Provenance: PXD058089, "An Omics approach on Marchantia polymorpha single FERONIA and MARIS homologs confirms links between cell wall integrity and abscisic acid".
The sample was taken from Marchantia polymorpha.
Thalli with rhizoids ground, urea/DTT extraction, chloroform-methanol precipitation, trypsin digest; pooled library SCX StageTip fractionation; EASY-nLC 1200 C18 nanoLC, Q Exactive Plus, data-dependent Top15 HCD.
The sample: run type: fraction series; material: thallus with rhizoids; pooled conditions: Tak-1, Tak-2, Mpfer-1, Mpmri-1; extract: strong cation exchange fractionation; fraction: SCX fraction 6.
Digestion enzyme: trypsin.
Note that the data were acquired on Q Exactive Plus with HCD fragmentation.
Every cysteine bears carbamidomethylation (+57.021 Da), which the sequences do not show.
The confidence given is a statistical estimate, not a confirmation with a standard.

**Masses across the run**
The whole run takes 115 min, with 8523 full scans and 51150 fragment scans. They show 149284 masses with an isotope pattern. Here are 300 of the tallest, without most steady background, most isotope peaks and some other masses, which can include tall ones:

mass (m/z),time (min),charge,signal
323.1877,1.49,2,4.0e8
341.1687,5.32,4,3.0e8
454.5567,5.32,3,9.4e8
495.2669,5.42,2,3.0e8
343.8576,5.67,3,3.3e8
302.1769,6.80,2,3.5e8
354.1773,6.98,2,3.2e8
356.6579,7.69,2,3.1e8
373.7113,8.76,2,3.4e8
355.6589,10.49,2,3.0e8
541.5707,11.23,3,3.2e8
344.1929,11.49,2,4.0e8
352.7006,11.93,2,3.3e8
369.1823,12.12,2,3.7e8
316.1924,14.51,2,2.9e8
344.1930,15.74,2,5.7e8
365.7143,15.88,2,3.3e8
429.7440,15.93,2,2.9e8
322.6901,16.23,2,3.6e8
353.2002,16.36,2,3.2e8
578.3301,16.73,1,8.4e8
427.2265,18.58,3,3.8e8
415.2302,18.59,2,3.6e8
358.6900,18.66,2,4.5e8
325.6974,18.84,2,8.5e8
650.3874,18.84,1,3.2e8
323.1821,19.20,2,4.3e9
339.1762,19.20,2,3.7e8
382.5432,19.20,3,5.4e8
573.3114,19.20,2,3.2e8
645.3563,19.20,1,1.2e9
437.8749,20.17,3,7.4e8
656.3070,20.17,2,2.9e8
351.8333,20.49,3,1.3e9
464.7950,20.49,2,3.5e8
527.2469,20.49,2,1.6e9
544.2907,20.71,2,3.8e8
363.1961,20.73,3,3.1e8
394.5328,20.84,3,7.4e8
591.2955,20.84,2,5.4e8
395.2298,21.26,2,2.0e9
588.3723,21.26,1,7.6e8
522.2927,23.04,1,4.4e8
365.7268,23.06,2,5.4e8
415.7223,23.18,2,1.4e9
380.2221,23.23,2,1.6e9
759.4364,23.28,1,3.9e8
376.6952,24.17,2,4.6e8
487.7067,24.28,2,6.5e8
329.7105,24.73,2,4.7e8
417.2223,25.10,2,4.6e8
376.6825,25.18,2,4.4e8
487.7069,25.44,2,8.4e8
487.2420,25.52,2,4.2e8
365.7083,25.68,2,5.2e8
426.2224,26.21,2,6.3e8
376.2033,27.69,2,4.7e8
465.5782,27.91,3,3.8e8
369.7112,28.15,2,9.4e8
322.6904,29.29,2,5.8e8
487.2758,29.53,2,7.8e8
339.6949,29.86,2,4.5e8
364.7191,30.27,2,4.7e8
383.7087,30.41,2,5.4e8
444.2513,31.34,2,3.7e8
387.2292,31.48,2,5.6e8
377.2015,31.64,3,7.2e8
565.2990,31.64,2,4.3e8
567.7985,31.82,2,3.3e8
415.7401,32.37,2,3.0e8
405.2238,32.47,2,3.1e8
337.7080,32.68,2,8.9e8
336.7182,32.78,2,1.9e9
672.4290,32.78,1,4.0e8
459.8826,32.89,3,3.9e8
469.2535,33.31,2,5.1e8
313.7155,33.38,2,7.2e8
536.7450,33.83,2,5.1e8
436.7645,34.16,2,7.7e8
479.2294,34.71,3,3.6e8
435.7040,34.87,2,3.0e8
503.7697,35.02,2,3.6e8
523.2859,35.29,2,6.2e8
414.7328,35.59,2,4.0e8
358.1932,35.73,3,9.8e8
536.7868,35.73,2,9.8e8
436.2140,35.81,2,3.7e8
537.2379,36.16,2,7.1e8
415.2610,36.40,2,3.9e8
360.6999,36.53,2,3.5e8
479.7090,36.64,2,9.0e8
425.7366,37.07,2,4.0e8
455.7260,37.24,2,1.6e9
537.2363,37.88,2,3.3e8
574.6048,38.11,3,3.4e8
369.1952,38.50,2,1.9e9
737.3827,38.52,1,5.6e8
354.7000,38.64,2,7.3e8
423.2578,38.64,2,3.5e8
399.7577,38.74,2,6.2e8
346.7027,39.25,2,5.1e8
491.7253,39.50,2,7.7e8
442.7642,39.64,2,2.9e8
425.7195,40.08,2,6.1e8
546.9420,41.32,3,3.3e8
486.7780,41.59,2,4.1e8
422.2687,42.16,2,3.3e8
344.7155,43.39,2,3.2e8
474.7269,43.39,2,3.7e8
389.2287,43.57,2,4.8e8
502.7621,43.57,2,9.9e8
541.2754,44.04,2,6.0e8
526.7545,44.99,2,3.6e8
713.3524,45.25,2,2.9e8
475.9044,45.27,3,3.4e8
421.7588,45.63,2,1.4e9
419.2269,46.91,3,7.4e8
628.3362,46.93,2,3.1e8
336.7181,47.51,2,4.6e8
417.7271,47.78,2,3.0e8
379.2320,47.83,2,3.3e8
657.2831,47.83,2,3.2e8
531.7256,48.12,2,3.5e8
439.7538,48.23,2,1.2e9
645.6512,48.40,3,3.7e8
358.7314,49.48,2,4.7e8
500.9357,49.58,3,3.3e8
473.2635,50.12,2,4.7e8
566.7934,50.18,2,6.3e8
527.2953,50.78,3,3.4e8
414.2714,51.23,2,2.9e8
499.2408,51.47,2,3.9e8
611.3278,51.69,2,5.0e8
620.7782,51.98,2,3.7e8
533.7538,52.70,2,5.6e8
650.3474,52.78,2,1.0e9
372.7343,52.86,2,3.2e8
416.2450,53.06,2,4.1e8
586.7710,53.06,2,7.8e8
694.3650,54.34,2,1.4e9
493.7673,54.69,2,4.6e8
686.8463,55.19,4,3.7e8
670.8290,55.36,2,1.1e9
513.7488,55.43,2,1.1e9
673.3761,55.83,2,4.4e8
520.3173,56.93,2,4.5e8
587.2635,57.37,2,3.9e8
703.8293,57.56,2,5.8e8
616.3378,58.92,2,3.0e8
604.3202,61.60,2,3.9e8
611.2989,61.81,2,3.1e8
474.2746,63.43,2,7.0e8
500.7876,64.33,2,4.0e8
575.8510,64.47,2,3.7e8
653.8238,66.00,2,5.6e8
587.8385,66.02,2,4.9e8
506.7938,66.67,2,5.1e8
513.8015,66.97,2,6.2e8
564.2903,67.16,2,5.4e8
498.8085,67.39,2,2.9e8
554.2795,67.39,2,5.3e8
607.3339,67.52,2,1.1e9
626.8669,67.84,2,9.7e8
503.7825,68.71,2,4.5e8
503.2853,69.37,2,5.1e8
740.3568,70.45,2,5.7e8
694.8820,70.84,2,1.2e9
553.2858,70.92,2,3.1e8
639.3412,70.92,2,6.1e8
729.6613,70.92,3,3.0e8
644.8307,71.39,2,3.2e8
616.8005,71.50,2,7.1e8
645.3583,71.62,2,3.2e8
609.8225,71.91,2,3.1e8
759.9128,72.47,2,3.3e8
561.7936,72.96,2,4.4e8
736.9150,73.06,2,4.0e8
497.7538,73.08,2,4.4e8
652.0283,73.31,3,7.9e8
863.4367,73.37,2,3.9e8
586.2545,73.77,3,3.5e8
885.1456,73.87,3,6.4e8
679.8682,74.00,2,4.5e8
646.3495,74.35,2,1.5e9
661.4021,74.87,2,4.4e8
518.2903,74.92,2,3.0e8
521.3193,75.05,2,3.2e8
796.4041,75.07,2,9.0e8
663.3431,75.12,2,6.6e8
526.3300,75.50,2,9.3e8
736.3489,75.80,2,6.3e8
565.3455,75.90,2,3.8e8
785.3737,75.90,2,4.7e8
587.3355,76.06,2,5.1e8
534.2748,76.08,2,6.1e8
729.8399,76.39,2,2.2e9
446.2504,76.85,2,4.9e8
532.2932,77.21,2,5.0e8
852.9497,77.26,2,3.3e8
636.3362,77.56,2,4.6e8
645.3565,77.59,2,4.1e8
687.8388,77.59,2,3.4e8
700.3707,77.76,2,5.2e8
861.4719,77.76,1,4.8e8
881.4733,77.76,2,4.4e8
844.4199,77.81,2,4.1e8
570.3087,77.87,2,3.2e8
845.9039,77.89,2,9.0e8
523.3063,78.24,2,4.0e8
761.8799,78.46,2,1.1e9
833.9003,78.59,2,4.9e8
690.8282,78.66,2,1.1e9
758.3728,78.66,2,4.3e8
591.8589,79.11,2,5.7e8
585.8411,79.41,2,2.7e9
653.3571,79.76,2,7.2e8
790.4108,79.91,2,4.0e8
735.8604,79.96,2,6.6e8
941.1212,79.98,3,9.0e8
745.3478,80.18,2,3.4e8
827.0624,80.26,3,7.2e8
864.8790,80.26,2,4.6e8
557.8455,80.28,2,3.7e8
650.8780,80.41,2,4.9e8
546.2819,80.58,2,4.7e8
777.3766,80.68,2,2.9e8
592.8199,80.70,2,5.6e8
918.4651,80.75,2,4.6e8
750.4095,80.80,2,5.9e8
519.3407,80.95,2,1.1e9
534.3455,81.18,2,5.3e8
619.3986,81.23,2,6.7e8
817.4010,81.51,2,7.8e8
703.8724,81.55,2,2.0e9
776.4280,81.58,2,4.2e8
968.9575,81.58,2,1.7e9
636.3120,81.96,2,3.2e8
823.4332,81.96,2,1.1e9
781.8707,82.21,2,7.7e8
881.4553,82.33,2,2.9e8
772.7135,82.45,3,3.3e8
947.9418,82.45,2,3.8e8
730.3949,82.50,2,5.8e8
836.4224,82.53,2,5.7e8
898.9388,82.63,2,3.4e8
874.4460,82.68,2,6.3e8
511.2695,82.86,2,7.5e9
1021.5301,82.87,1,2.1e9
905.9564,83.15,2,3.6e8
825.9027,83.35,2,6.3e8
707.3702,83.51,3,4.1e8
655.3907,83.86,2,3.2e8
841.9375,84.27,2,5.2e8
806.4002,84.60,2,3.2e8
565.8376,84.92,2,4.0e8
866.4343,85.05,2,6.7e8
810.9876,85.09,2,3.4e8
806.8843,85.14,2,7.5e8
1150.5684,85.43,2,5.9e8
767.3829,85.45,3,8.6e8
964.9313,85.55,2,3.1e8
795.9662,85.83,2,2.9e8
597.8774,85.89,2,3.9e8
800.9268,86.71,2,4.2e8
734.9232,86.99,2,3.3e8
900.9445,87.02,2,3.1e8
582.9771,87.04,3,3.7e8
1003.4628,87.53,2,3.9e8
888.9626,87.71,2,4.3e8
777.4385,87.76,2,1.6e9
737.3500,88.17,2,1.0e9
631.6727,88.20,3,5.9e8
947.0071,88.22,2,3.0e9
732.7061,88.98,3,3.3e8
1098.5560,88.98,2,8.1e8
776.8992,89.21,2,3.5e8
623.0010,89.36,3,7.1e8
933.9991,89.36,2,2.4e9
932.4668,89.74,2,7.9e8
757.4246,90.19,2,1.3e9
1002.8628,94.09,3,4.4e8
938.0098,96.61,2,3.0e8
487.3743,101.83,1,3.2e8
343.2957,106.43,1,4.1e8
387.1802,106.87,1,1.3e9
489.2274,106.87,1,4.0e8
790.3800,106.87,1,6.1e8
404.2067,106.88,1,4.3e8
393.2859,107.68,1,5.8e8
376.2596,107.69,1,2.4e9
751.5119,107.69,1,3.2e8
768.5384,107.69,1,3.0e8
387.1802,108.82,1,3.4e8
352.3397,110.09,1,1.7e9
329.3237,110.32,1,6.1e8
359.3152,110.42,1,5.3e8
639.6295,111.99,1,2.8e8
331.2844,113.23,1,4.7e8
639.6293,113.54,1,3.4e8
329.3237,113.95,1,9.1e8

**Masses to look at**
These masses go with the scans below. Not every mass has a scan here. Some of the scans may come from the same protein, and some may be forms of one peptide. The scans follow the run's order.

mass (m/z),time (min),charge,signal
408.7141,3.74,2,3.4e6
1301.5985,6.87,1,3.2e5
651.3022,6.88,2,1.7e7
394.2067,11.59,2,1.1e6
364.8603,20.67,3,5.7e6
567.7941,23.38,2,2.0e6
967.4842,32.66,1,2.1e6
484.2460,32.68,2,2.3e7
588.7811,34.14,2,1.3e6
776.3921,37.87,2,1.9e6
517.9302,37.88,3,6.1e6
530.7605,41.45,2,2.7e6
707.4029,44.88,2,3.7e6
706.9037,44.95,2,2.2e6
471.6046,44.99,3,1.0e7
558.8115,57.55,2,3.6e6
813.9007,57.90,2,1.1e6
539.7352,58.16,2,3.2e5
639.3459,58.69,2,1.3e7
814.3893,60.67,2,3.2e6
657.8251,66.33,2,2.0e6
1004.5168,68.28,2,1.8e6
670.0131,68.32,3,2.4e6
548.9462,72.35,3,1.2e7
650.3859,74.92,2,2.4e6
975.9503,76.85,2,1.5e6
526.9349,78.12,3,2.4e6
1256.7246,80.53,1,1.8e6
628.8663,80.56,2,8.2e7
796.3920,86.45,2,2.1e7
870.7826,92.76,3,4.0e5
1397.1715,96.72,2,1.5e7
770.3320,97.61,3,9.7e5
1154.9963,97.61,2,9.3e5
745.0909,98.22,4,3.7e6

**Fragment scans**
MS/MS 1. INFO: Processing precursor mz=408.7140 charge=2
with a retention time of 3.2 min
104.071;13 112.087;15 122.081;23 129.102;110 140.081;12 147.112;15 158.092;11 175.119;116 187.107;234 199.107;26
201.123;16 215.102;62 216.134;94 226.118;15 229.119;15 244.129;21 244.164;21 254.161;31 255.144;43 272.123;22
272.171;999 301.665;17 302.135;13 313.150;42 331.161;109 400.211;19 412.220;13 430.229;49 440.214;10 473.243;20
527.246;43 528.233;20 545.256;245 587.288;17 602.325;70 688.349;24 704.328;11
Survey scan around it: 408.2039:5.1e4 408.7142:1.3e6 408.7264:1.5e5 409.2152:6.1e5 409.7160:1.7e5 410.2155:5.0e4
Peptide candidates: {"DVSKDPR": 0.99}
Source protein: HP domain-containing protein (Mp_1g24640, A0AAF6ATW4)
Annotation: 175.12 = y1; 272.17 = y2; 602.33 = y5; 301.67 = y5^2; 215.10 = b2; 302.14 = b3; 430.23 = b4; 545.26 = b5; 158.09 = y1-17; 254.16 = y2-18; 255.14 = y2-17; 412.22 = b4-18; 527.25 = b5-18; 528.23 = b5-17; 187.11 = a2; 216.13 = int(SK); 244.13 = int(KD); 313.15 = int(SKD-18); 331.16 = int(SKD); 112.09 = imm. R-17

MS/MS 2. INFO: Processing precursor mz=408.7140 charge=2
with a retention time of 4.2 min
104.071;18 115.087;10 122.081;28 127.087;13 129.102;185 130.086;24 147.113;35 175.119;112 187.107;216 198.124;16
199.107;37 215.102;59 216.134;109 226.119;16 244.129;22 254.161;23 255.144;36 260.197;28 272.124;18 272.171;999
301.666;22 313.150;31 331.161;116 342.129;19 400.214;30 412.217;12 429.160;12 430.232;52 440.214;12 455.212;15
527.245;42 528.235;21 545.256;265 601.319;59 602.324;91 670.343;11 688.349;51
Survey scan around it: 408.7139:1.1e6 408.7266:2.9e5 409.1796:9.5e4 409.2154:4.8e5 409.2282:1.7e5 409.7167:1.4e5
Same precursor as scan 1. Shared peaks include scan 1's b2, b4, b5, y1, y2, y5 and y5^2.
Peptide candidates: {"DVSKDPR": 0.90}
Source protein: HP domain-containing protein (Mp_1g24640, A0AAF6ATW4)
Annotation: 175.12 = y1; 272.17 = y2; 602.32 = y5; 301.67 = y5^2; 215.10 = b2; 430.23 = b4; 545.26 = b5; 254.16 = y2-18; 255.14 = y2-17; 412.22 = b4-18; 527.25 = b5-18; 187.11 = a2; 198.12 = int(SK-18); 216.13 = int(SK); 244.13 = int(KD); 313.15 = int(SKD-18); 331.16 = int(SKD)

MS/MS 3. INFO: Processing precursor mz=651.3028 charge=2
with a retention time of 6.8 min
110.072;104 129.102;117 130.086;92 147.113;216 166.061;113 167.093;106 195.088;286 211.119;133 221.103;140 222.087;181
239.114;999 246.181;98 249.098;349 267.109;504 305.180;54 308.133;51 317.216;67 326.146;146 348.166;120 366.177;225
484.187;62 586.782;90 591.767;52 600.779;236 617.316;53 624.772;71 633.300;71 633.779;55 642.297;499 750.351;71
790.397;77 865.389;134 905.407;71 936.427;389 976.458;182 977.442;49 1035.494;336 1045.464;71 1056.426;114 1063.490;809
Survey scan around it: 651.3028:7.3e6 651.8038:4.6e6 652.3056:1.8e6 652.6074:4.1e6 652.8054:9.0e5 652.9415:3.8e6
Peptide candidates: {"THSADEQSEAVK": 0.99}
Source protein: HP domain-containing protein (Mp_1g24640, A0AAF6ATW4)
Annotation: 147.11 = y1; 246.18 = y2; 317.22 = y3; 790.40 = y7; 976.46 = y9; 1063.49 = y10; 600.78 = y11^2; 239.11 = b2; 326.15 = b3; 1056.43 = b10; 129.10 = y1-18; 130.09 = y1-17; 591.77 = y11-18^2; 221.10 = b2-18; 308.13 = b3-18; 484.19 = b9-18^2; 211.12 = a2; 642.30 = parent-18^2; 110.07 = imm. H

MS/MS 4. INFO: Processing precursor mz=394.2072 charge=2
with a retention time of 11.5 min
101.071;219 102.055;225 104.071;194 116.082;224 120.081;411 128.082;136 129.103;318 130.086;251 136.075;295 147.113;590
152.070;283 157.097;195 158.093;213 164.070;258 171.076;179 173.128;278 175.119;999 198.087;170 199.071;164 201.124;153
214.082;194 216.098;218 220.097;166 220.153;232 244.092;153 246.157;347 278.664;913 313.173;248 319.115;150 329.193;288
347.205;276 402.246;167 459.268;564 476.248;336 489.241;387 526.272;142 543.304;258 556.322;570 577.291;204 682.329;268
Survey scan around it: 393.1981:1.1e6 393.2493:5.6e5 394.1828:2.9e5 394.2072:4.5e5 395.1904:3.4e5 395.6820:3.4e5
Peptide candidates: {"GSSPGLNR": 0.80}
Source protein: Uncharacterized protein (MARPO_0012s0111, A0A2R6XJ76), if the peptide is right
Annotation: 175.12 = y1; 402.25 = y3; 459.27 = y4; 556.32 = y5; 278.66 = y5^2; 158.09 = y1-17; 313.17 = y6-18^2; 214.08 = b3-18

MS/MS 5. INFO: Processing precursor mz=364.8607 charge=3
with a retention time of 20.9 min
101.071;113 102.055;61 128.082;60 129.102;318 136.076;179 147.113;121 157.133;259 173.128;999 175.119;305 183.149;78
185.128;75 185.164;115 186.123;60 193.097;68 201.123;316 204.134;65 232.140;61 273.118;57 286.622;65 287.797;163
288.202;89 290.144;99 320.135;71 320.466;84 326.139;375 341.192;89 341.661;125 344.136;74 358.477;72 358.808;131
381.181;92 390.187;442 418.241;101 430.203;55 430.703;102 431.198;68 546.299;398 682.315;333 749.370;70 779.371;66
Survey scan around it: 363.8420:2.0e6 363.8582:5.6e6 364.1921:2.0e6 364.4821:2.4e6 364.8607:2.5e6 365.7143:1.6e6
Peptide candidates: {"TVIPPEDHGK": 0.99}
Source protein: HP domain-containing protein (Mp_1g24640, A0AAF6ATW4)
Annotation: 147.11 = y1; 204.13 = y2; 341.19 = y3; 682.32 = y6; 341.66 = y6^2; 779.37 = y7; 390.19 = y7^2; 201.12 = b2; 129.10 = y1-18; 186.12 = y2-18; 381.18 = y7-18^2; 173.13 = a2; 102.06 = imm. E

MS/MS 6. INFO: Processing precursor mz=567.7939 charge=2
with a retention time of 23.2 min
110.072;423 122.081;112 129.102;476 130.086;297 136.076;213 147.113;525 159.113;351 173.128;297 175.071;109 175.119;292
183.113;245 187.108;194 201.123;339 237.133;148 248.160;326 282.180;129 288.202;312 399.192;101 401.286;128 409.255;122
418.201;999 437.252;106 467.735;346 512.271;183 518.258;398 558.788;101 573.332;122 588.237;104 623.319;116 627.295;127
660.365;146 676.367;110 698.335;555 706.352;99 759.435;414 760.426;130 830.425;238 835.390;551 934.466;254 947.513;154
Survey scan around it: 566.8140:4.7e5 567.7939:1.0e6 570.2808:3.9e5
Peptide candidates: {"VTVHADTYTK": 0.99}
Source protein: HP domain-containing protein (Mp_1g24640, A0AAF6ATW4)
Annotation: 147.11 = y1; 248.16 = y2; 512.27 = y4; 627.30 = y5; 698.34 = y6; 835.39 = y7; 418.20 = y7^2; 934.47 = y8; 467.74 = y8^2; 518.26 = y9^2; 201.12 = b2; 437.25 = b4; 623.32 = b6; 129.10 = y1-18; 130.09 = y1-17; 183.11 = b2-18; 282.18 = b3-18; 706.35 = b7-18; 173.13 = a2; 409.26 = a4; 558.79 = parent-18^2; 237.13 = int(VH); 110.07 = imm. H; 136.08 = imm. Y

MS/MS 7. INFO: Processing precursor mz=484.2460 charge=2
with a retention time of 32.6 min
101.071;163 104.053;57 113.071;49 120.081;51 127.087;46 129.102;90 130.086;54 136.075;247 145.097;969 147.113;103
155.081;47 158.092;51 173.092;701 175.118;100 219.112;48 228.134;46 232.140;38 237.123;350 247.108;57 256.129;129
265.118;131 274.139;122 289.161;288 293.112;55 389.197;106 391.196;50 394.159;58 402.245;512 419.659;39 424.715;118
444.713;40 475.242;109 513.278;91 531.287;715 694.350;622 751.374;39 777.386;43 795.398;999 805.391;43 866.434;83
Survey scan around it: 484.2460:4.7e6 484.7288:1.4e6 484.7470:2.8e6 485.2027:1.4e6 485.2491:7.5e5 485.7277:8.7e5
Peptide candidates: {"TATYELGGR": 0.99}
Source protein: RRM domain-containing protein (AXG93_154s1260, A0A176VJX5)
Annotation: 175.12 = y1; 232.14 = y2; 289.16 = y3; 402.25 = y4; 531.29 = y5; 694.35 = y6; 795.40 = y7; 866.43 = y8; 173.09 = b2; 274.14 = b3; 158.09 = y1-17; 513.28 = y5-18; 777.39 = y7-18; 389.20 = y7-18^2; 424.72 = y8-18^2; 155.08 = b2-18; 256.13 = b3-18; 145.10 = a2; 475.24 = parent-18^2; 228.13 = int(LGG); 237.12 = int(TY-28); 247.11 = int(TY-18); 265.12 = int(TY); 293.11 = int(YE); 394.16 = int(TYE); 136.08 = imm. Y

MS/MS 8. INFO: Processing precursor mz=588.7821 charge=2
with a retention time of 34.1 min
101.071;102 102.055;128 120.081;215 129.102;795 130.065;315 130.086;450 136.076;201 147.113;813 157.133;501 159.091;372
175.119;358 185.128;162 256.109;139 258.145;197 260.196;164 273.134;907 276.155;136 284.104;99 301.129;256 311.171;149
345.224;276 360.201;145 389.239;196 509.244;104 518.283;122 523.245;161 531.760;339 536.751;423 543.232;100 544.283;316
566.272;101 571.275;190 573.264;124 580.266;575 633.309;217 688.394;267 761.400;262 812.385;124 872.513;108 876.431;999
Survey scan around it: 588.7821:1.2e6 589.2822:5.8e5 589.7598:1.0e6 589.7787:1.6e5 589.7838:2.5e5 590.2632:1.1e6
Peptide candidates: {"NWDKDELEK": 0.99}
Source protein: RRM domain-containing protein (AXG93_154s1260, A0A176VJX5)
Annotation: 147.11 = y1; 276.16 = y2; 389.24 = y3; 518.28 = y4; 633.31 = y5; 761.40 = y6; 876.43 = y7; 531.76 = y8^2; 301.13 = b2; 129.10 = y1-18; 130.09 = y1-17; 258.15 = y2-18; 523.25 = y8-17^2; 284.10 = b2-17; 273.13 = a2; 580.27 = parent-17^2; 102.06 = imm. E; 159.09 = imm. W

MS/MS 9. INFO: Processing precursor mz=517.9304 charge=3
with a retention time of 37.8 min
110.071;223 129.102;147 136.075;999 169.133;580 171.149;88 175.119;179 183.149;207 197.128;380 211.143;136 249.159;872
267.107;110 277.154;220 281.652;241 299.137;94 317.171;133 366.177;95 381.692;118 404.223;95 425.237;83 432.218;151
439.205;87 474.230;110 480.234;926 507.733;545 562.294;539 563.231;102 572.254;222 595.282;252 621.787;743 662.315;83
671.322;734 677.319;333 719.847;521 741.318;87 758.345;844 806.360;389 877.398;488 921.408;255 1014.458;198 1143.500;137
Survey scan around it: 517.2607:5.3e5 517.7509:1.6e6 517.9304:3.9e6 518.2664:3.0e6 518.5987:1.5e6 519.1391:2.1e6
Peptide candidates: {"LPVVEHAEDGTTQR": 0.99}
Source protein: HP domain-containing protein (Mp_1g24640, A0AAF6ATW4)
Annotation: 175.12 = y1; 404.22 = y3; 562.29 = y5; 281.65 = y5^2; 677.32 = y6; 806.36 = y7; 877.40 = y8; 439.21 = y8^2; 1014.46 = y9; 507.73 = y9^2; 1143.50 = y10; 572.25 = y10^2; 621.79 = y11^2; 671.32 = y12^2; 719.85 = y13^2; 480.23 = y13^3; 211.14 = b2; 662.32 = y12-18^2; 183.15 = a2; 169.13 = int(PV-28); 197.13 = int(PV); 267.11 = int(EH); 366.18 = int(VEH); 425.24 = int(PVVE); 110.07 = imm. H

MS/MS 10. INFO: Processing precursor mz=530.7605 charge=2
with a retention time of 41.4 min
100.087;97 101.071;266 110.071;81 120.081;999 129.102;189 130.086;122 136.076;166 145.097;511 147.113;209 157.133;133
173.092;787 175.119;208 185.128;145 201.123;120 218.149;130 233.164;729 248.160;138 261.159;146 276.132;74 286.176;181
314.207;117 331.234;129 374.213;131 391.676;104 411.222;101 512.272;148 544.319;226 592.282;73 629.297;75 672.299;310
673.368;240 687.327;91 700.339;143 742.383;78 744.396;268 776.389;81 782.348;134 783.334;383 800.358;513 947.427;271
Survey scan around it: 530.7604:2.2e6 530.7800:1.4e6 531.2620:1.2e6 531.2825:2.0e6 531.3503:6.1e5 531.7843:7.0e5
Peptide candidates: {"LFQCTYTK": 0.99}
Source protein: HP domain-containing protein (Mp_1g24640, A0AAF6ATW4)
Annotation: 147.11 = y1; 248.16 = y2; 411.22 = y3; 512.27 = y4; 672.30 = y5; 800.36 = y6; 947.43 = y7; 261.16 = b2; 129.10 = y1-18; 130.09 = y1-17; 782.35 = y6-18; 783.33 = y6-17; 391.68 = y6-18^2; 233.16 = a2; 276.13 = int(FQ); 101.07 = imm. Q; 120.08 = imm. F; 136.08 = imm. Y

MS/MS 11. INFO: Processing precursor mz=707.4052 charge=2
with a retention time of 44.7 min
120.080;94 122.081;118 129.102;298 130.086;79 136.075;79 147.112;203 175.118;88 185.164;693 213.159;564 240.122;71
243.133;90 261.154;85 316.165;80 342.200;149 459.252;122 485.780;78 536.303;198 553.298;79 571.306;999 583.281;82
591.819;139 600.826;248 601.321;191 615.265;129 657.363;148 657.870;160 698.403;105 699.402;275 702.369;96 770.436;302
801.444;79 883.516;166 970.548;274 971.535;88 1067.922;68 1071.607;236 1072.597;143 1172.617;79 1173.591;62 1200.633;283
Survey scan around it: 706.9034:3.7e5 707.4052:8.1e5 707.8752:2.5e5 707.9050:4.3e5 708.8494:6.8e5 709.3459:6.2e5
Peptide candidates: {"VLETSLAKPPTEK via the M+1 peak": 0.99}
Source protein: RRM domain-containing protein (AXG93_154s1260, A0A176VJX5)
Annotation: 147.11 = y1; 571.31 = y5; 699.40 = y6; 770.44 = y7; 883.52 = y8; 970.55 = y9; 485.78 = y9^2; 1071.61 = y10; 536.30 = y10^2; 1200.63 = y11; 600.83 = y11^2; 657.36 = y12^2; 213.16 = b2; 342.20 = b3; 129.10 = y1-18; 130.09 = y1-17; 553.30 = y5-18; 591.82 = y11-18^2; 185.16 = a2; 243.13 = int(LE); 657.87 = y12^2 iso1

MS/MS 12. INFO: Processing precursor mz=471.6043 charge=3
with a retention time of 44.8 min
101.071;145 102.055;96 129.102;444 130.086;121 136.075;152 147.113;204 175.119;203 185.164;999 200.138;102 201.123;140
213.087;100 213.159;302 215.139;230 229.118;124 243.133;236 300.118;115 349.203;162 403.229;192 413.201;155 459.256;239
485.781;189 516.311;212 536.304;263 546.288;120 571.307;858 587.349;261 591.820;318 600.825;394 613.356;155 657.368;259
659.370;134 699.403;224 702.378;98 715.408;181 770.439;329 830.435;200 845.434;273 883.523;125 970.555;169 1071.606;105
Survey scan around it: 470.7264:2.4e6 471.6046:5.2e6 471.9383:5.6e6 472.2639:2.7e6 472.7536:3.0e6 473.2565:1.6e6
Peptide candidates: {"VLETSLAKPPTEK": 0.99}
Source protein: RRM domain-containing protein (AXG93_154s1260, A0A176VJX5)
Annotation: 147.11 = y1; 571.31 = y5; 699.40 = y6; 770.44 = y7; 883.52 = y8; 970.56 = y9; 485.78 = y9^2; 1071.61 = y10; 536.30 = y10^2; 600.83 = y11^2; 657.37 = y12^2; 213.16 = b2; 129.10 = y1-18; 130.09 = y1-17; 229.12 = y4-17^2; 591.82 = y11-18^2; 185.16 = a2; 200.14 = int(AK); 201.12 = int(SL); 215.14 = int(LE-28); 243.13 = int(LE); 102.06 = imm. E

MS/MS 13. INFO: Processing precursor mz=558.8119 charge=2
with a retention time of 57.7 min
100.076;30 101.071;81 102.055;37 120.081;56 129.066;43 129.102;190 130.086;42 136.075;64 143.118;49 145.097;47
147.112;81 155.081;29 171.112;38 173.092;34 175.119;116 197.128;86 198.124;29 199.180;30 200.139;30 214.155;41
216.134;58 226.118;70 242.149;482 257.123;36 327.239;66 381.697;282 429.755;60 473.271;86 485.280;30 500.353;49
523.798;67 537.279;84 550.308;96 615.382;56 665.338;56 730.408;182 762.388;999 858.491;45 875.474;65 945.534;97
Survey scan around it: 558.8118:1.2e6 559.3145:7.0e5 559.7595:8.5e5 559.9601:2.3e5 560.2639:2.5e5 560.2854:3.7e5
Peptide candidates: {"AGLLPQYQAR": 0.99}
Source protein: RRM domain-containing protein (AXG93_154s1260, A0A176VJX5)
Annotation: 175.12 = y1; 537.28 = y4; 665.34 = y5; 762.39 = y6; 381.70 = y6^2; 875.47 = y7; 129.07 = b2; 242.15 = b3; 101.07 = a2; 214.16 = a3; 143.12 = int(GL-28); 171.11 = int(GL); 198.12 = int(PQ-28); 226.12 = int(PQ); 136.08 = imm. Y

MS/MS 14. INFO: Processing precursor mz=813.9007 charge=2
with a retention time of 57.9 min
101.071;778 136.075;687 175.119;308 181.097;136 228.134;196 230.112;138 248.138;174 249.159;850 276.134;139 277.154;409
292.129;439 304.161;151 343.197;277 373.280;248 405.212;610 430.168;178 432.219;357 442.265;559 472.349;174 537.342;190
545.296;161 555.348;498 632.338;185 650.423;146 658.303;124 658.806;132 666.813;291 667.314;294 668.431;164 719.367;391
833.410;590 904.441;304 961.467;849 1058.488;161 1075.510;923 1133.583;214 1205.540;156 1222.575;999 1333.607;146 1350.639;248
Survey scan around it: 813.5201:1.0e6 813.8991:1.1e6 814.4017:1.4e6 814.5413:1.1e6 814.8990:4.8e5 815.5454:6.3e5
Peptide candidates: {"IYQFNGANSSIQER": 0.99}
Source protein: HP domain-containing protein (Mp_1g24640, A0AAF6ATW4)
Annotation: 175.12 = y1; 304.16 = y2; 432.22 = y3; 632.34 = y5; 719.37 = y6; 833.41 = y7; 904.44 = y8; 961.47 = y9; 1075.51 = y10; 1222.58 = y11; 1350.64 = y12; 277.15 = b2; 405.21 = b3; 1058.49 = y10-17; 1205.54 = y11-17; 1333.61 = y12-17; 666.81 = y12-18^2; 667.31 = y12-17^2; 249.16 = a2; 248.14 = int(QF-28); 276.13 = int(QF); 292.13 = int(YQ); 101.07 = imm. Q; 136.08 = imm. Y

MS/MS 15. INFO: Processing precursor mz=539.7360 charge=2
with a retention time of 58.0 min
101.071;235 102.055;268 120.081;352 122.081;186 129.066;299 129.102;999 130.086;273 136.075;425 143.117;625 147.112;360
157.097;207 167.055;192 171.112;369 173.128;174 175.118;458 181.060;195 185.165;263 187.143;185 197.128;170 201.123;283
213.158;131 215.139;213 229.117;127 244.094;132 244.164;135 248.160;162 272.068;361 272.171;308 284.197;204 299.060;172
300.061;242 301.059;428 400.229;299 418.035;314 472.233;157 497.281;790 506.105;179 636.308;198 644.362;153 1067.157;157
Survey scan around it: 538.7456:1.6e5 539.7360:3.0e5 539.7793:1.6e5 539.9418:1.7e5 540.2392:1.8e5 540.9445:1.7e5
Peptide candidates: unassigned

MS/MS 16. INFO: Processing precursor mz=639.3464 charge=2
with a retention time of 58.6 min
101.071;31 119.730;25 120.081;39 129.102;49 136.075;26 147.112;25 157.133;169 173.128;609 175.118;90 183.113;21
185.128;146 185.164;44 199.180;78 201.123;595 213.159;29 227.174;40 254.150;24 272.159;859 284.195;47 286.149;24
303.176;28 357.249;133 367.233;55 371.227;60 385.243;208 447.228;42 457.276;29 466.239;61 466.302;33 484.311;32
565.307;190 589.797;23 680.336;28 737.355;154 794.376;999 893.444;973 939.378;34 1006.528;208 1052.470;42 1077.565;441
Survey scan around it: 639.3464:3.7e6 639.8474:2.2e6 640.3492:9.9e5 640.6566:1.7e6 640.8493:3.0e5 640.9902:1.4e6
Peptide candidates: {"TVAIVGGDVYQR": 0.99}
Source protein: Ion transport domain-containing protein (AXG93_509s1530, A0A176W9B8)
Annotation: 175.12 = y1; 303.18 = y2; 466.24 = y3; 565.31 = y4; 680.34 = y5; 737.36 = y6; 794.38 = y7; 893.44 = y8; 447.23 = y8^2; 1006.53 = y9; 1077.57 = y10; 201.12 = b2; 272.16 = b3; 385.24 = b4; 484.31 = b5; 286.15 = y2-17; 183.11 = b2-18; 254.15 = b3-18; 367.23 = b4-18; 466.30 = b5-18; 173.13 = a2; 357.25 = a4; 157.13 = int(AI-28); 185.13 = int(AI); 185.16 = int(IV-28); 213.16 = int(IV); 284.20 = int(VAI); 101.07 = imm. Q; 136.08 = imm. Y

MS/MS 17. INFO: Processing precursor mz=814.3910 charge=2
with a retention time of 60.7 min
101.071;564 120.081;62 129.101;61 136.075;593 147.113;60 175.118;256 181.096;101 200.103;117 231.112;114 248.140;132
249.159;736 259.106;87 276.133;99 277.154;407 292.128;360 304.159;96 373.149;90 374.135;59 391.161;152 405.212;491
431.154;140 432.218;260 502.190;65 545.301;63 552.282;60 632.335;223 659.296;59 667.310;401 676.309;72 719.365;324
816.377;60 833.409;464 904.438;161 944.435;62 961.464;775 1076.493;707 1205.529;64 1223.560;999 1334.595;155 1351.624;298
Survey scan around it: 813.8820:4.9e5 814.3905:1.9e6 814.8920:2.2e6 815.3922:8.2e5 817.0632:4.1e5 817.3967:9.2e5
Relative to scan 14, this peptide measures about 0.98 Da heavier. Shared peaks include scan 14's y1, y2, y3, y5, y6, y7, y8 and y9. Shifted by that mass: that scan's y10 to 1076.49, y11 to 1223.56, y12 to 1351.62.
Peptide candidates: {"IYQFN(+0.98)GANSSIQER": 0.99}
Source protein: HP domain-containing protein (Mp_1g24640, A0AAF6ATW4)
Annotation: 175.12 = y1; 304.16 = y2; 432.22 = y3; 545.30 = y4; 632.34 = y5; 719.37 = y6; 833.41 = y7; 904.44 = y8; 961.46 = y9; 1076.49 = y10; 1223.56 = y11; 1351.62 = y12; 676.31 = y12^2; 277.15 = b2; 405.21 = b3; 552.28 = b4; 667.31 = b5; 816.38 = y7-17; 944.44 = y9-17; 1334.60 = y12-17; 249.16 = a2; 248.14 = int(QF-28); 276.13 = int(QF); 292.13 = int(YQ); 391.16 = int(QFN(+0.98)); 101.07 = imm. Q; 120.08 = imm. F; 136.08 = imm. Y

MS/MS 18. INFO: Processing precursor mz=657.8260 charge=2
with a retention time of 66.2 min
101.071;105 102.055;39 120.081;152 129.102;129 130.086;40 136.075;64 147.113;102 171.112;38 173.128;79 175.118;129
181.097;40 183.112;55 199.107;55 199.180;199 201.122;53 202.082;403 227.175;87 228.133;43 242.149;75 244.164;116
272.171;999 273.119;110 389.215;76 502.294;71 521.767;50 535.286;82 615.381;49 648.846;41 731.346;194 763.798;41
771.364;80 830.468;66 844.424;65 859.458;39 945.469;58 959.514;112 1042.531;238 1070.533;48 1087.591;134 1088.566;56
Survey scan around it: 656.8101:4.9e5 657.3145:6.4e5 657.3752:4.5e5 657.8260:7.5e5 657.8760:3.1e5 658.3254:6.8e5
Peptide candidates: {"SNAPTISWADPR": 0.99}
Source protein: RRM domain-containing protein (AXG93_154s1260, A0A176VJX5)
Annotation: 175.12 = y1; 272.17 = y2; 731.35 = y6; 844.42 = y7; 945.47 = y8; 1042.53 = y9; 521.77 = y9^2; 202.08 = b2; 273.12 = b3; 171.11 = int(PT-28); 173.13 = int(IS-28); 181.10 = int(PT-18); 183.11 = int(IS-18); 199.11 = int(PT); 201.12 = int(IS)

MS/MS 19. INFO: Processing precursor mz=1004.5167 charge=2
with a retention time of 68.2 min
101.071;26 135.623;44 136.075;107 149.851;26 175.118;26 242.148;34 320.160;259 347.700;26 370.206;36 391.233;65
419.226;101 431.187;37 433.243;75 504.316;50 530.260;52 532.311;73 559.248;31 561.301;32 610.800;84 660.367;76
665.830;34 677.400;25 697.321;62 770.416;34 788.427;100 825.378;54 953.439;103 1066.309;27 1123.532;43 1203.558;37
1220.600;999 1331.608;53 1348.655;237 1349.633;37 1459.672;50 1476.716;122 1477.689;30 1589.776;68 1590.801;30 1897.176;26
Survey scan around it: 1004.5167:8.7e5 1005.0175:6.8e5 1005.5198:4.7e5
Peptide candidates: {"VGYVLQQPGIQQGGSASYR": 0.99}
Source protein: RRM domain-containing protein (AXG93_154s1260, A0A176VJX5)
Annotation: 175.12 = y1; 697.32 = y7; 825.38 = y8; 953.44 = y9; 1123.53 = y11; 1220.60 = y12; 610.80 = y12^2; 1348.66 = y13; 1476.72 = y14; 1589.78 = y15; 320.16 = b3; 419.23 = b4; 532.31 = b5; 660.37 = b6; 788.43 = b7; 1203.56 = y12-17; 1331.61 = y13-17; 665.83 = y13-18^2; 1459.67 = y14-17; 770.42 = b7-18; 391.23 = a4; 504.32 = a5; 242.15 = int(LQ); 370.21 = int(LQQ); 433.24 = int(GYVL); 101.07 = imm. Q; 136.08 = imm. Y

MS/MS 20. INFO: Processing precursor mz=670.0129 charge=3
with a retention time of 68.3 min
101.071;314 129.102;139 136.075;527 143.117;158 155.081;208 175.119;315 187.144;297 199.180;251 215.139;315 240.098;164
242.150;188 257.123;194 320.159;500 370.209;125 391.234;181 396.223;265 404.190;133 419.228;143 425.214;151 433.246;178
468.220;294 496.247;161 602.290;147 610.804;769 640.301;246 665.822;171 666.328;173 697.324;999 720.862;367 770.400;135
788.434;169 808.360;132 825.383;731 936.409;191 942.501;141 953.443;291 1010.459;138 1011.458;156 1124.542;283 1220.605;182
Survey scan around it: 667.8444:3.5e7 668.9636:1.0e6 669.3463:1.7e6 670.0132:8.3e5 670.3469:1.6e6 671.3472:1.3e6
Same neutral mass as scan 19, in a different charge state and at about the same time. Shared peaks include scan 19's b4, b7, y1, y7, y8, y9, y12 and y12^2.
Peptide candidates: {"VGYVLQQPGIQQGGSASYR": 0.99}
Source protein: RRM domain-containing protein (AXG93_154s1260, A0A176VJX5)
Annotation: 175.12 = y1; 425.21 = y3; 496.25 = y4; 640.30 = y6; 697.32 = y7; 825.38 = y8; 953.44 = y9; 1220.61 = y12; 610.80 = y12^2; 320.16 = b3; 419.23 = b4; 788.43 = b7; 942.50 = b9; 808.36 = y8-17; 404.19 = y8-18^2; 936.41 = y9-17; 468.22 = y9-18^2; 602.29 = y12-17^2; 665.82 = y13-18^2; 129.10 = a2; 391.23 = a4; 155.08 = int(PG); 242.15 = int(LQ); 257.12 = int(QQ); 370.21 = int(LQQ); 396.22 = int(QPGI); 433.25 = int(GYVL); 101.07 = imm. Q; 136.08 = imm. Y; 666.33 = y13-18^2 iso1

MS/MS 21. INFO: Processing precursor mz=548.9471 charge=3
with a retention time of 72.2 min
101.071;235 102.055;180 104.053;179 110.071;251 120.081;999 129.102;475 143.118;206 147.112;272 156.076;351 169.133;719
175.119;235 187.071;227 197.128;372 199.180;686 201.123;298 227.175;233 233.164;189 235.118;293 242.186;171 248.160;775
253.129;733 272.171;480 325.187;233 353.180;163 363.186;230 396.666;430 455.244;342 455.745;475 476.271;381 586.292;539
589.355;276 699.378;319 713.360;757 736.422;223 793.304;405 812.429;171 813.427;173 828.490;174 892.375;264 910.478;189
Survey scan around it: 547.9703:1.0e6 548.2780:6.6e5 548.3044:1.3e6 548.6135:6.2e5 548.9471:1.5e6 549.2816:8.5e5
Peptide candidates: {"QSLNHDDVFILDTK": 0.90}
Source protein: HP domain-containing protein (Mp_1g24640, A0AAF6ATW4)
Annotation: 147.11 = y1; 248.16 = y2; 363.19 = y3; 476.27 = y4; 589.36 = y5; 736.42 = y6; 129.10 = y1-18; 793.30 = b7-17; 396.67 = b7-18^2; 892.38 = b8-17; 101.07 = a1; 110.07 = imm. H; 120.08 = imm. F

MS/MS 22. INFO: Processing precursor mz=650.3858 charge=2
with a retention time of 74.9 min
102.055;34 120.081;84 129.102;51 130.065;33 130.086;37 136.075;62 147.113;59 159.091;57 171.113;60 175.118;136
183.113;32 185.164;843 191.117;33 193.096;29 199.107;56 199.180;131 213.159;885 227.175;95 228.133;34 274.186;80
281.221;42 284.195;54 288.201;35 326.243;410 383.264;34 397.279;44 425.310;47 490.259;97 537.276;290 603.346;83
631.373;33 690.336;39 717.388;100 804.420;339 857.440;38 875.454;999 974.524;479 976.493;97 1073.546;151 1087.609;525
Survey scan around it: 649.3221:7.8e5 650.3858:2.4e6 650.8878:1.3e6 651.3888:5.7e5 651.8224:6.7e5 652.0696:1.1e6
Peptide candidates: {"VILVASNLSEVR": 0.99}
Source protein: Ion transport domain-containing protein (AXG93_509s1530, A0A176W9B8)
Annotation: 175.12 = y1; 274.19 = y2; 490.26 = y4; 603.35 = y5; 717.39 = y6; 804.42 = y7; 875.45 = y8; 974.52 = y9; 1087.61 = y10; 213.16 = b2; 326.24 = b3; 425.31 = b4; 857.44 = y8-18; 185.16 = a2; 171.11 = int(VA); 199.18 = int(IL-28); 227.18 = int(IL); 228.13 = int(NL); 284.20 = int(LVA); 397.28 = int(ILVA); 102.06 = imm. E

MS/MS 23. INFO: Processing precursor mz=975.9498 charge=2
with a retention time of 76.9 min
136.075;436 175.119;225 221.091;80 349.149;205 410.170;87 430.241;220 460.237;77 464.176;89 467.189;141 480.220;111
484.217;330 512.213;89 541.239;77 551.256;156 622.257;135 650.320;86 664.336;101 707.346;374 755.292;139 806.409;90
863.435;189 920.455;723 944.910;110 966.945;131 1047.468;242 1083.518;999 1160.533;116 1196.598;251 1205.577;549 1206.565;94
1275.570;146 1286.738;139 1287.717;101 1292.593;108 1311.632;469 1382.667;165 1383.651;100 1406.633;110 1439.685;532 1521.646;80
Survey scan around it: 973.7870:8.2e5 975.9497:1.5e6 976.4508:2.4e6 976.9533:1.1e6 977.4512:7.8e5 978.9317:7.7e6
Peptide candidates: {"AGYGYGADIYGGVGGYGPTR": 0.99}
Source protein: RRM domain-containing protein (AXG93_154s1260, A0A176VJX5)
Annotation: 175.12 = y1; 430.24 = y4; 650.32 = y6; 707.35 = y7; 806.41 = y8; 863.44 = y9; 920.46 = y10; 1083.52 = y11; 1196.60 = y12; 1311.63 = y13; 1382.67 = y14; 1439.69 = y15; 349.15 = b4; 512.21 = b5; 755.29 = b8; 1521.65 = b16; 622.26 = b7-18; 484.22 = a5; 966.95 = parent-18^2; 221.09 = int(GY); 136.08 = imm. Y

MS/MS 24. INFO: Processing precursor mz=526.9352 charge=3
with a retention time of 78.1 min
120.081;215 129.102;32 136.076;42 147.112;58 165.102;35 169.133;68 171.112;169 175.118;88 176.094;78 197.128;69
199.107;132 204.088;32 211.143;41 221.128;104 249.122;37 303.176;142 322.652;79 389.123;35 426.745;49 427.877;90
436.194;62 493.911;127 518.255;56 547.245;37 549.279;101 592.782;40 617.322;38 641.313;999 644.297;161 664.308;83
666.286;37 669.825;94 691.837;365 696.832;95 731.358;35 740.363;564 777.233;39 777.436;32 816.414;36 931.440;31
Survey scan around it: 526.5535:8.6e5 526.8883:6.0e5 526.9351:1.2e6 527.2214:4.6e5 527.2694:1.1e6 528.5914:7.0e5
Peptide candidates: no reliable match

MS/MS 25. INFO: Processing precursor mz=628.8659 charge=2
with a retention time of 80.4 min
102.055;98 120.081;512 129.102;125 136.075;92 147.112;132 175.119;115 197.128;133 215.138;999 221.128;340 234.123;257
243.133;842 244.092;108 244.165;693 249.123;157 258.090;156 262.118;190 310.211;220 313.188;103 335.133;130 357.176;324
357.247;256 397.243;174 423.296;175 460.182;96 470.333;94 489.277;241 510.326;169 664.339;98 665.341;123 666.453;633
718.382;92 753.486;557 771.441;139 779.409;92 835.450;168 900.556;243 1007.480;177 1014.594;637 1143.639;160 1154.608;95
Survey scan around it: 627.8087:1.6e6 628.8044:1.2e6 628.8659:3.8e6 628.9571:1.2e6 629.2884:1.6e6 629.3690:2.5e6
Peptide candidates: {"IENFSPVLLPK": 0.99}
Source protein: HP domain-containing protein (Mp_1g24640, A0AAF6ATW4)
Annotation: 147.11 = y1; 244.17 = y2; 357.25 = y3; 470.33 = y4; 666.45 = y6; 753.49 = y7; 900.56 = y8; 1014.59 = y9; 1143.64 = y10; 243.13 = b2; 357.18 = b3; 129.10 = y1-18; 215.14 = a2; 197.13 = int(PV); 234.12 = int(NF-28); 244.09 = int(EN); 262.12 = int(NF); 310.21 = int(PVL); 397.24 = int(SPVL); 423.30 = int(PVLL); 102.06 = imm. E; 120.08 = imm. F

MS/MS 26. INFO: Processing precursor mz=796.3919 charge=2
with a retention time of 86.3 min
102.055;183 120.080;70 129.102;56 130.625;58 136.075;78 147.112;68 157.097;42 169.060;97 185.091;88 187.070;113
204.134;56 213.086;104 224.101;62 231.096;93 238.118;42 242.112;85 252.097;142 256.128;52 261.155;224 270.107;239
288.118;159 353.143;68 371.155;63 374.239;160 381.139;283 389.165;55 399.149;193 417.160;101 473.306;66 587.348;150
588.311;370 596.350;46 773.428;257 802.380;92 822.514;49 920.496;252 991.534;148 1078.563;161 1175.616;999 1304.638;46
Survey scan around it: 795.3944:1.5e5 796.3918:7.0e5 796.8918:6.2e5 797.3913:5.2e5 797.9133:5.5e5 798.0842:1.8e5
Peptide candidates: {"EGTEPSAFWNVLGGK": 0.99}
Source protein: HP domain-containing protein (Mp_1g24640, A0AAF6ATW4)
Annotation: 147.11 = y1; 204.13 = y2; 261.16 = y3; 374.24 = y4; 473.31 = y5; 587.35 = y6; 773.43 = y7; 920.50 = y8; 991.53 = y9; 1078.56 = y10; 1175.62 = y11; 588.31 = y11^2; 187.07 = b2; 288.12 = b3; 417.16 = b4; 129.10 = y1-18; 169.06 = b2-18; 270.11 = b3-18; 399.15 = b4-18; 102.06 = a1; 389.17 = a4; 157.10 = int(PS-28); 185.09 = int(PS); 213.09 = int(TE-18); 231.10 = int(TE); 238.12 = int(PSA-18); 256.13 = int(PSA); 120.08 = imm. F

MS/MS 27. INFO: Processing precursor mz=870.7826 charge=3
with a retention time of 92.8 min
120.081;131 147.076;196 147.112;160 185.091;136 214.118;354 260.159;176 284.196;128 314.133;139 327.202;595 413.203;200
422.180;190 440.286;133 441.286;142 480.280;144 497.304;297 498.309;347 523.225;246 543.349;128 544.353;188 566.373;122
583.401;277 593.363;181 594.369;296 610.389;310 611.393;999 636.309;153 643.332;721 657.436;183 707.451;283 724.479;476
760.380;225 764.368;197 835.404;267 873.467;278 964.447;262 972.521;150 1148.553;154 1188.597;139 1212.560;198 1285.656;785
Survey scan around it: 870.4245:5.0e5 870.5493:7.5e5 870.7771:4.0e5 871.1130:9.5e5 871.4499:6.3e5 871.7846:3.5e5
Peptide candidates: {"AAALVDLAEDGEGIPSEVLEQENLK": 0.90}
Source protein: Ion transport domain-containing protein (AXG93_509s1530, A0A176W9B8)
Annotation: 147.11 = y1; 760.38 = y6; 873.47 = y7; 972.52 = y8; 1188.60 = y10; 1285.66 = y11; 643.33 = y11^2; 214.12 = b3; 327.20 = b4; 1212.56 = b13; 284.20 = int(ALV); 314.13 = int(PSE); 413.20 = int(PSEV)

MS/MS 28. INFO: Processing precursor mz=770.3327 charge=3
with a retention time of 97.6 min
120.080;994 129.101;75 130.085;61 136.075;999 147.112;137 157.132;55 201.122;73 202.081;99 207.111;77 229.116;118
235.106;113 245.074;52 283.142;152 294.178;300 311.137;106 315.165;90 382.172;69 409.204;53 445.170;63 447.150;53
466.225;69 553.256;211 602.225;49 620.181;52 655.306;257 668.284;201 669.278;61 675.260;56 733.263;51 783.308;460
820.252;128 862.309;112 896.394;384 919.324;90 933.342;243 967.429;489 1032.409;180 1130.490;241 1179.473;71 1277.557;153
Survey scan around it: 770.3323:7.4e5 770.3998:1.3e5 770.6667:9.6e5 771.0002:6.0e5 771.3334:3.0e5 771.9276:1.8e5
Peptide candidates: {"IDEEDMEAVFYALDDSGDFK": 0.99}
Source protein: Ion transport domain-containing protein (AXG93_509s1530, A0A176W9B8)
Annotation: 147.11 = y1; 294.18 = y2; 409.20 = y3; 466.23 = y4; 553.26 = y5; 668.28 = y6; 783.31 = y7; 896.39 = y8; 967.43 = y9; 1130.49 = y10; 1277.56 = y11; 229.12 = b2; 602.23 = b5; 733.26 = b6; 862.31 = b7; 933.34 = b8; 1032.41 = b9; 1179.47 = b10; 129.10 = y1-18; 130.09 = y1-17; 201.12 = a2; 207.11 = int(YA-28); 235.11 = int(YA); 245.07 = int(DE); 283.14 = int(FY-28); 311.14 = int(FY); 382.17 = int(FYA); 447.15 = int(DMEA); 120.08 = imm. F; 136.08 = imm. Y

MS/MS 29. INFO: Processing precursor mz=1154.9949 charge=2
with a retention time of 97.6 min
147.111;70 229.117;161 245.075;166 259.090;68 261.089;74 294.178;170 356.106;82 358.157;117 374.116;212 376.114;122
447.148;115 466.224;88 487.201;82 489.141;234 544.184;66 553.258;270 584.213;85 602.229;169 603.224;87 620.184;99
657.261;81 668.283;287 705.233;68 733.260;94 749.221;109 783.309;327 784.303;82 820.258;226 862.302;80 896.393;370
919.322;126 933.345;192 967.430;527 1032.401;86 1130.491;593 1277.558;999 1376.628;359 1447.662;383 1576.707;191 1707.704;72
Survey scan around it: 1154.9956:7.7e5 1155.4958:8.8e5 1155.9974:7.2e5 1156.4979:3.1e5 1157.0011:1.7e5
Same neutral mass as scan 28, in a different charge state and at about the same time. The peaks in common include scan 28's y4, y5, y6, y7, y8, y9, y10 and y11.
Peptide candidates: {"IDEEDMEAVFYALDDSGDFK": 0.99}
Source protein: Ion transport domain-containing protein (AXG93_509s1530, A0A176W9B8)
Annotation: 147.11 = y1; 294.18 = y2; 466.22 = y4; 553.26 = y5; 668.28 = y6; 783.31 = y7; 896.39 = y8; 967.43 = y9; 1130.49 = y10; 1277.56 = y11; 1376.63 = y12; 1447.66 = y13; 1576.71 = y14; 229.12 = b2; 358.16 = b3; 487.20 = b4; 602.23 = b5; 733.26 = b6; 862.30 = b7; 933.35 = b8; 1032.40 = b9; 584.21 = b5-18; 245.08 = int(DE); 259.09 = int(EE); 261.09 = int(ME); 356.11 = int(DEE-18); 374.12 = int(DEE); 376.11 = int(EDM); 447.15 = int(DMEA); 489.14 = int(DEED)

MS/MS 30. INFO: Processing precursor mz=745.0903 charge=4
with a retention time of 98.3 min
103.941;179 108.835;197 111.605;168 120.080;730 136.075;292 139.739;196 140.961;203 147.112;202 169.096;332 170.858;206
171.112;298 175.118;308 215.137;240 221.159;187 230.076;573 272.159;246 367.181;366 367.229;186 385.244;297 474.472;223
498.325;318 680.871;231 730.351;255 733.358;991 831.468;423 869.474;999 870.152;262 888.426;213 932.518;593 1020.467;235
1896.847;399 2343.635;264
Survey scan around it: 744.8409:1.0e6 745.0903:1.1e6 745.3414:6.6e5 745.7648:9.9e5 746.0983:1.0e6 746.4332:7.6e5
Peptide candidates: no reliable match

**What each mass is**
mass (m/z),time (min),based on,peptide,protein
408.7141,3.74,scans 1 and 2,DVSKDPR,HP domain-containing protein (A0AAF6ATW4)
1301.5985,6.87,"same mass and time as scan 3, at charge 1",THSADEQSEAVK,HP domain-containing protein (A0AAF6ATW4)
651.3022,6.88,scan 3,THSADEQSEAVK,HP domain-containing protein (A0AAF6ATW4)
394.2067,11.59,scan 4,GSSPGLNR (uncertain),"Uncharacterized protein (A0A2R6XJ76), if the peptide is right"
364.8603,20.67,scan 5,TVIPPEDHGK,HP domain-containing protein (A0AAF6ATW4)
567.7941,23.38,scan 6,VTVHADTYTK,HP domain-containing protein (A0AAF6ATW4)
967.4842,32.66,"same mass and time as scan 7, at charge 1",TATYELGGR,RRM domain-containing protein (A0A176VJX5)
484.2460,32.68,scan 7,TATYELGGR,RRM domain-containing protein (A0A176VJX5)
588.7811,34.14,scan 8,NWDKDELEK,RRM domain-containing protein (A0A176VJX5)
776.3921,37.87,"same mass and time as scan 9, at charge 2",LPVVEHAEDGTTQR,HP domain-containing protein (A0AAF6ATW4)
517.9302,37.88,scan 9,LPVVEHAEDGTTQR,HP domain-containing protein (A0AAF6ATW4)
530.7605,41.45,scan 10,LFQCTYTK,HP domain-containing protein (A0AAF6ATW4)
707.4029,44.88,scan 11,VLETSLAKPPTEK via the M+1 peak,RRM domain-containing protein (A0A176VJX5)
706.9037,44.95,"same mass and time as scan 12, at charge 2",VLETSLAKPPTEK,RRM domain-containing protein (A0A176VJX5)
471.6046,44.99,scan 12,VLETSLAKPPTEK,RRM domain-containing protein (A0A176VJX5)
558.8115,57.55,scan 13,AGLLPQYQAR,RRM domain-containing protein (A0A176VJX5)
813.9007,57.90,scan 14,IYQFNGANSSIQER,HP domain-containing protein (A0AAF6ATW4)
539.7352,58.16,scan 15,unknown,-
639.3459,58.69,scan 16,TVAIVGGDVYQR,Ion transport domain-containing protein (A0A176W9B8)
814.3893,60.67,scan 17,IYQFN(+0.98)GANSSIQER,HP domain-containing protein (A0AAF6ATW4)
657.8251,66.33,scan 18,SNAPTISWADPR,RRM domain-containing protein (A0A176VJX5)
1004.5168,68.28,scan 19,VGYVLQQPGIQQGGSASYR,RRM domain-containing protein (A0A176VJX5)
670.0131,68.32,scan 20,VGYVLQQPGIQQGGSASYR,RRM domain-containing protein (A0A176VJX5)
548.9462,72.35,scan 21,QSLNHDDVFILDTK,HP domain-containing protein (A0AAF6ATW4)
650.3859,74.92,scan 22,VILVASNLSEVR,Ion transport domain-containing protein (A0A176W9B8)
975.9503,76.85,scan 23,AGYGYGADIYGGVGGYGPTR,RRM domain-containing protein (A0A176VJX5)
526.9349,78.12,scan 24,unknown,-
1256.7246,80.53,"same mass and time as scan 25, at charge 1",IENFSPVLLPK,HP domain-containing protein (A0AAF6ATW4)
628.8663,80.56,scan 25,IENFSPVLLPK,HP domain-containing protein (A0AAF6ATW4)
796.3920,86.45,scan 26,EGTEPSAFWNVLGGK,HP domain-containing protein (A0AAF6ATW4)
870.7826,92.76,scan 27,AAALVDLAEDGEGIPSEVLEQENLK,Ion transport domain-containing protein (A0A176W9B8)
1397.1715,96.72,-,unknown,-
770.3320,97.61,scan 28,IDEEDMEAVFYALDDSGDFK,Ion transport domain-containing protein (A0A176W9B8)
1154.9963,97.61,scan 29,IDEEDMEAVFYALDDSGDFK,Ion transport domain-containing protein (A0A176W9B8)
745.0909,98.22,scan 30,unknown,-

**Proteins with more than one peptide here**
- Scans 1, 2, 3, 5, 6, 9, 10, 14, 17, 21, 25 and 26: 10 peptides of HP domain-containing protein (Mp_1g24640, A0AAF6ATW4). These scans cover residues 26-36, 160-173, 176-189, 433-442, 472-483, 604-618, 630-644, 737-746 and 756-769 of its 934 residues.
- Scans 7, 8, 11, 12, 13, 18, 19, 20 and 23: 7 peptides of RRM domain-containing protein (AXG93_154s1260, A0A176VJX5). These scans cover residues 307-315, 369-380, 453-474, 488-517 and 546-564 of its 602 residues.
- Scans 16, 22, 27, 28 and 29: 4 peptides of Ion transport domain-containing protein (AXG93_509s1530, A0A176W9B8). These scans cover residues 33-69, 204-215 and 375-394 of its 753 residues.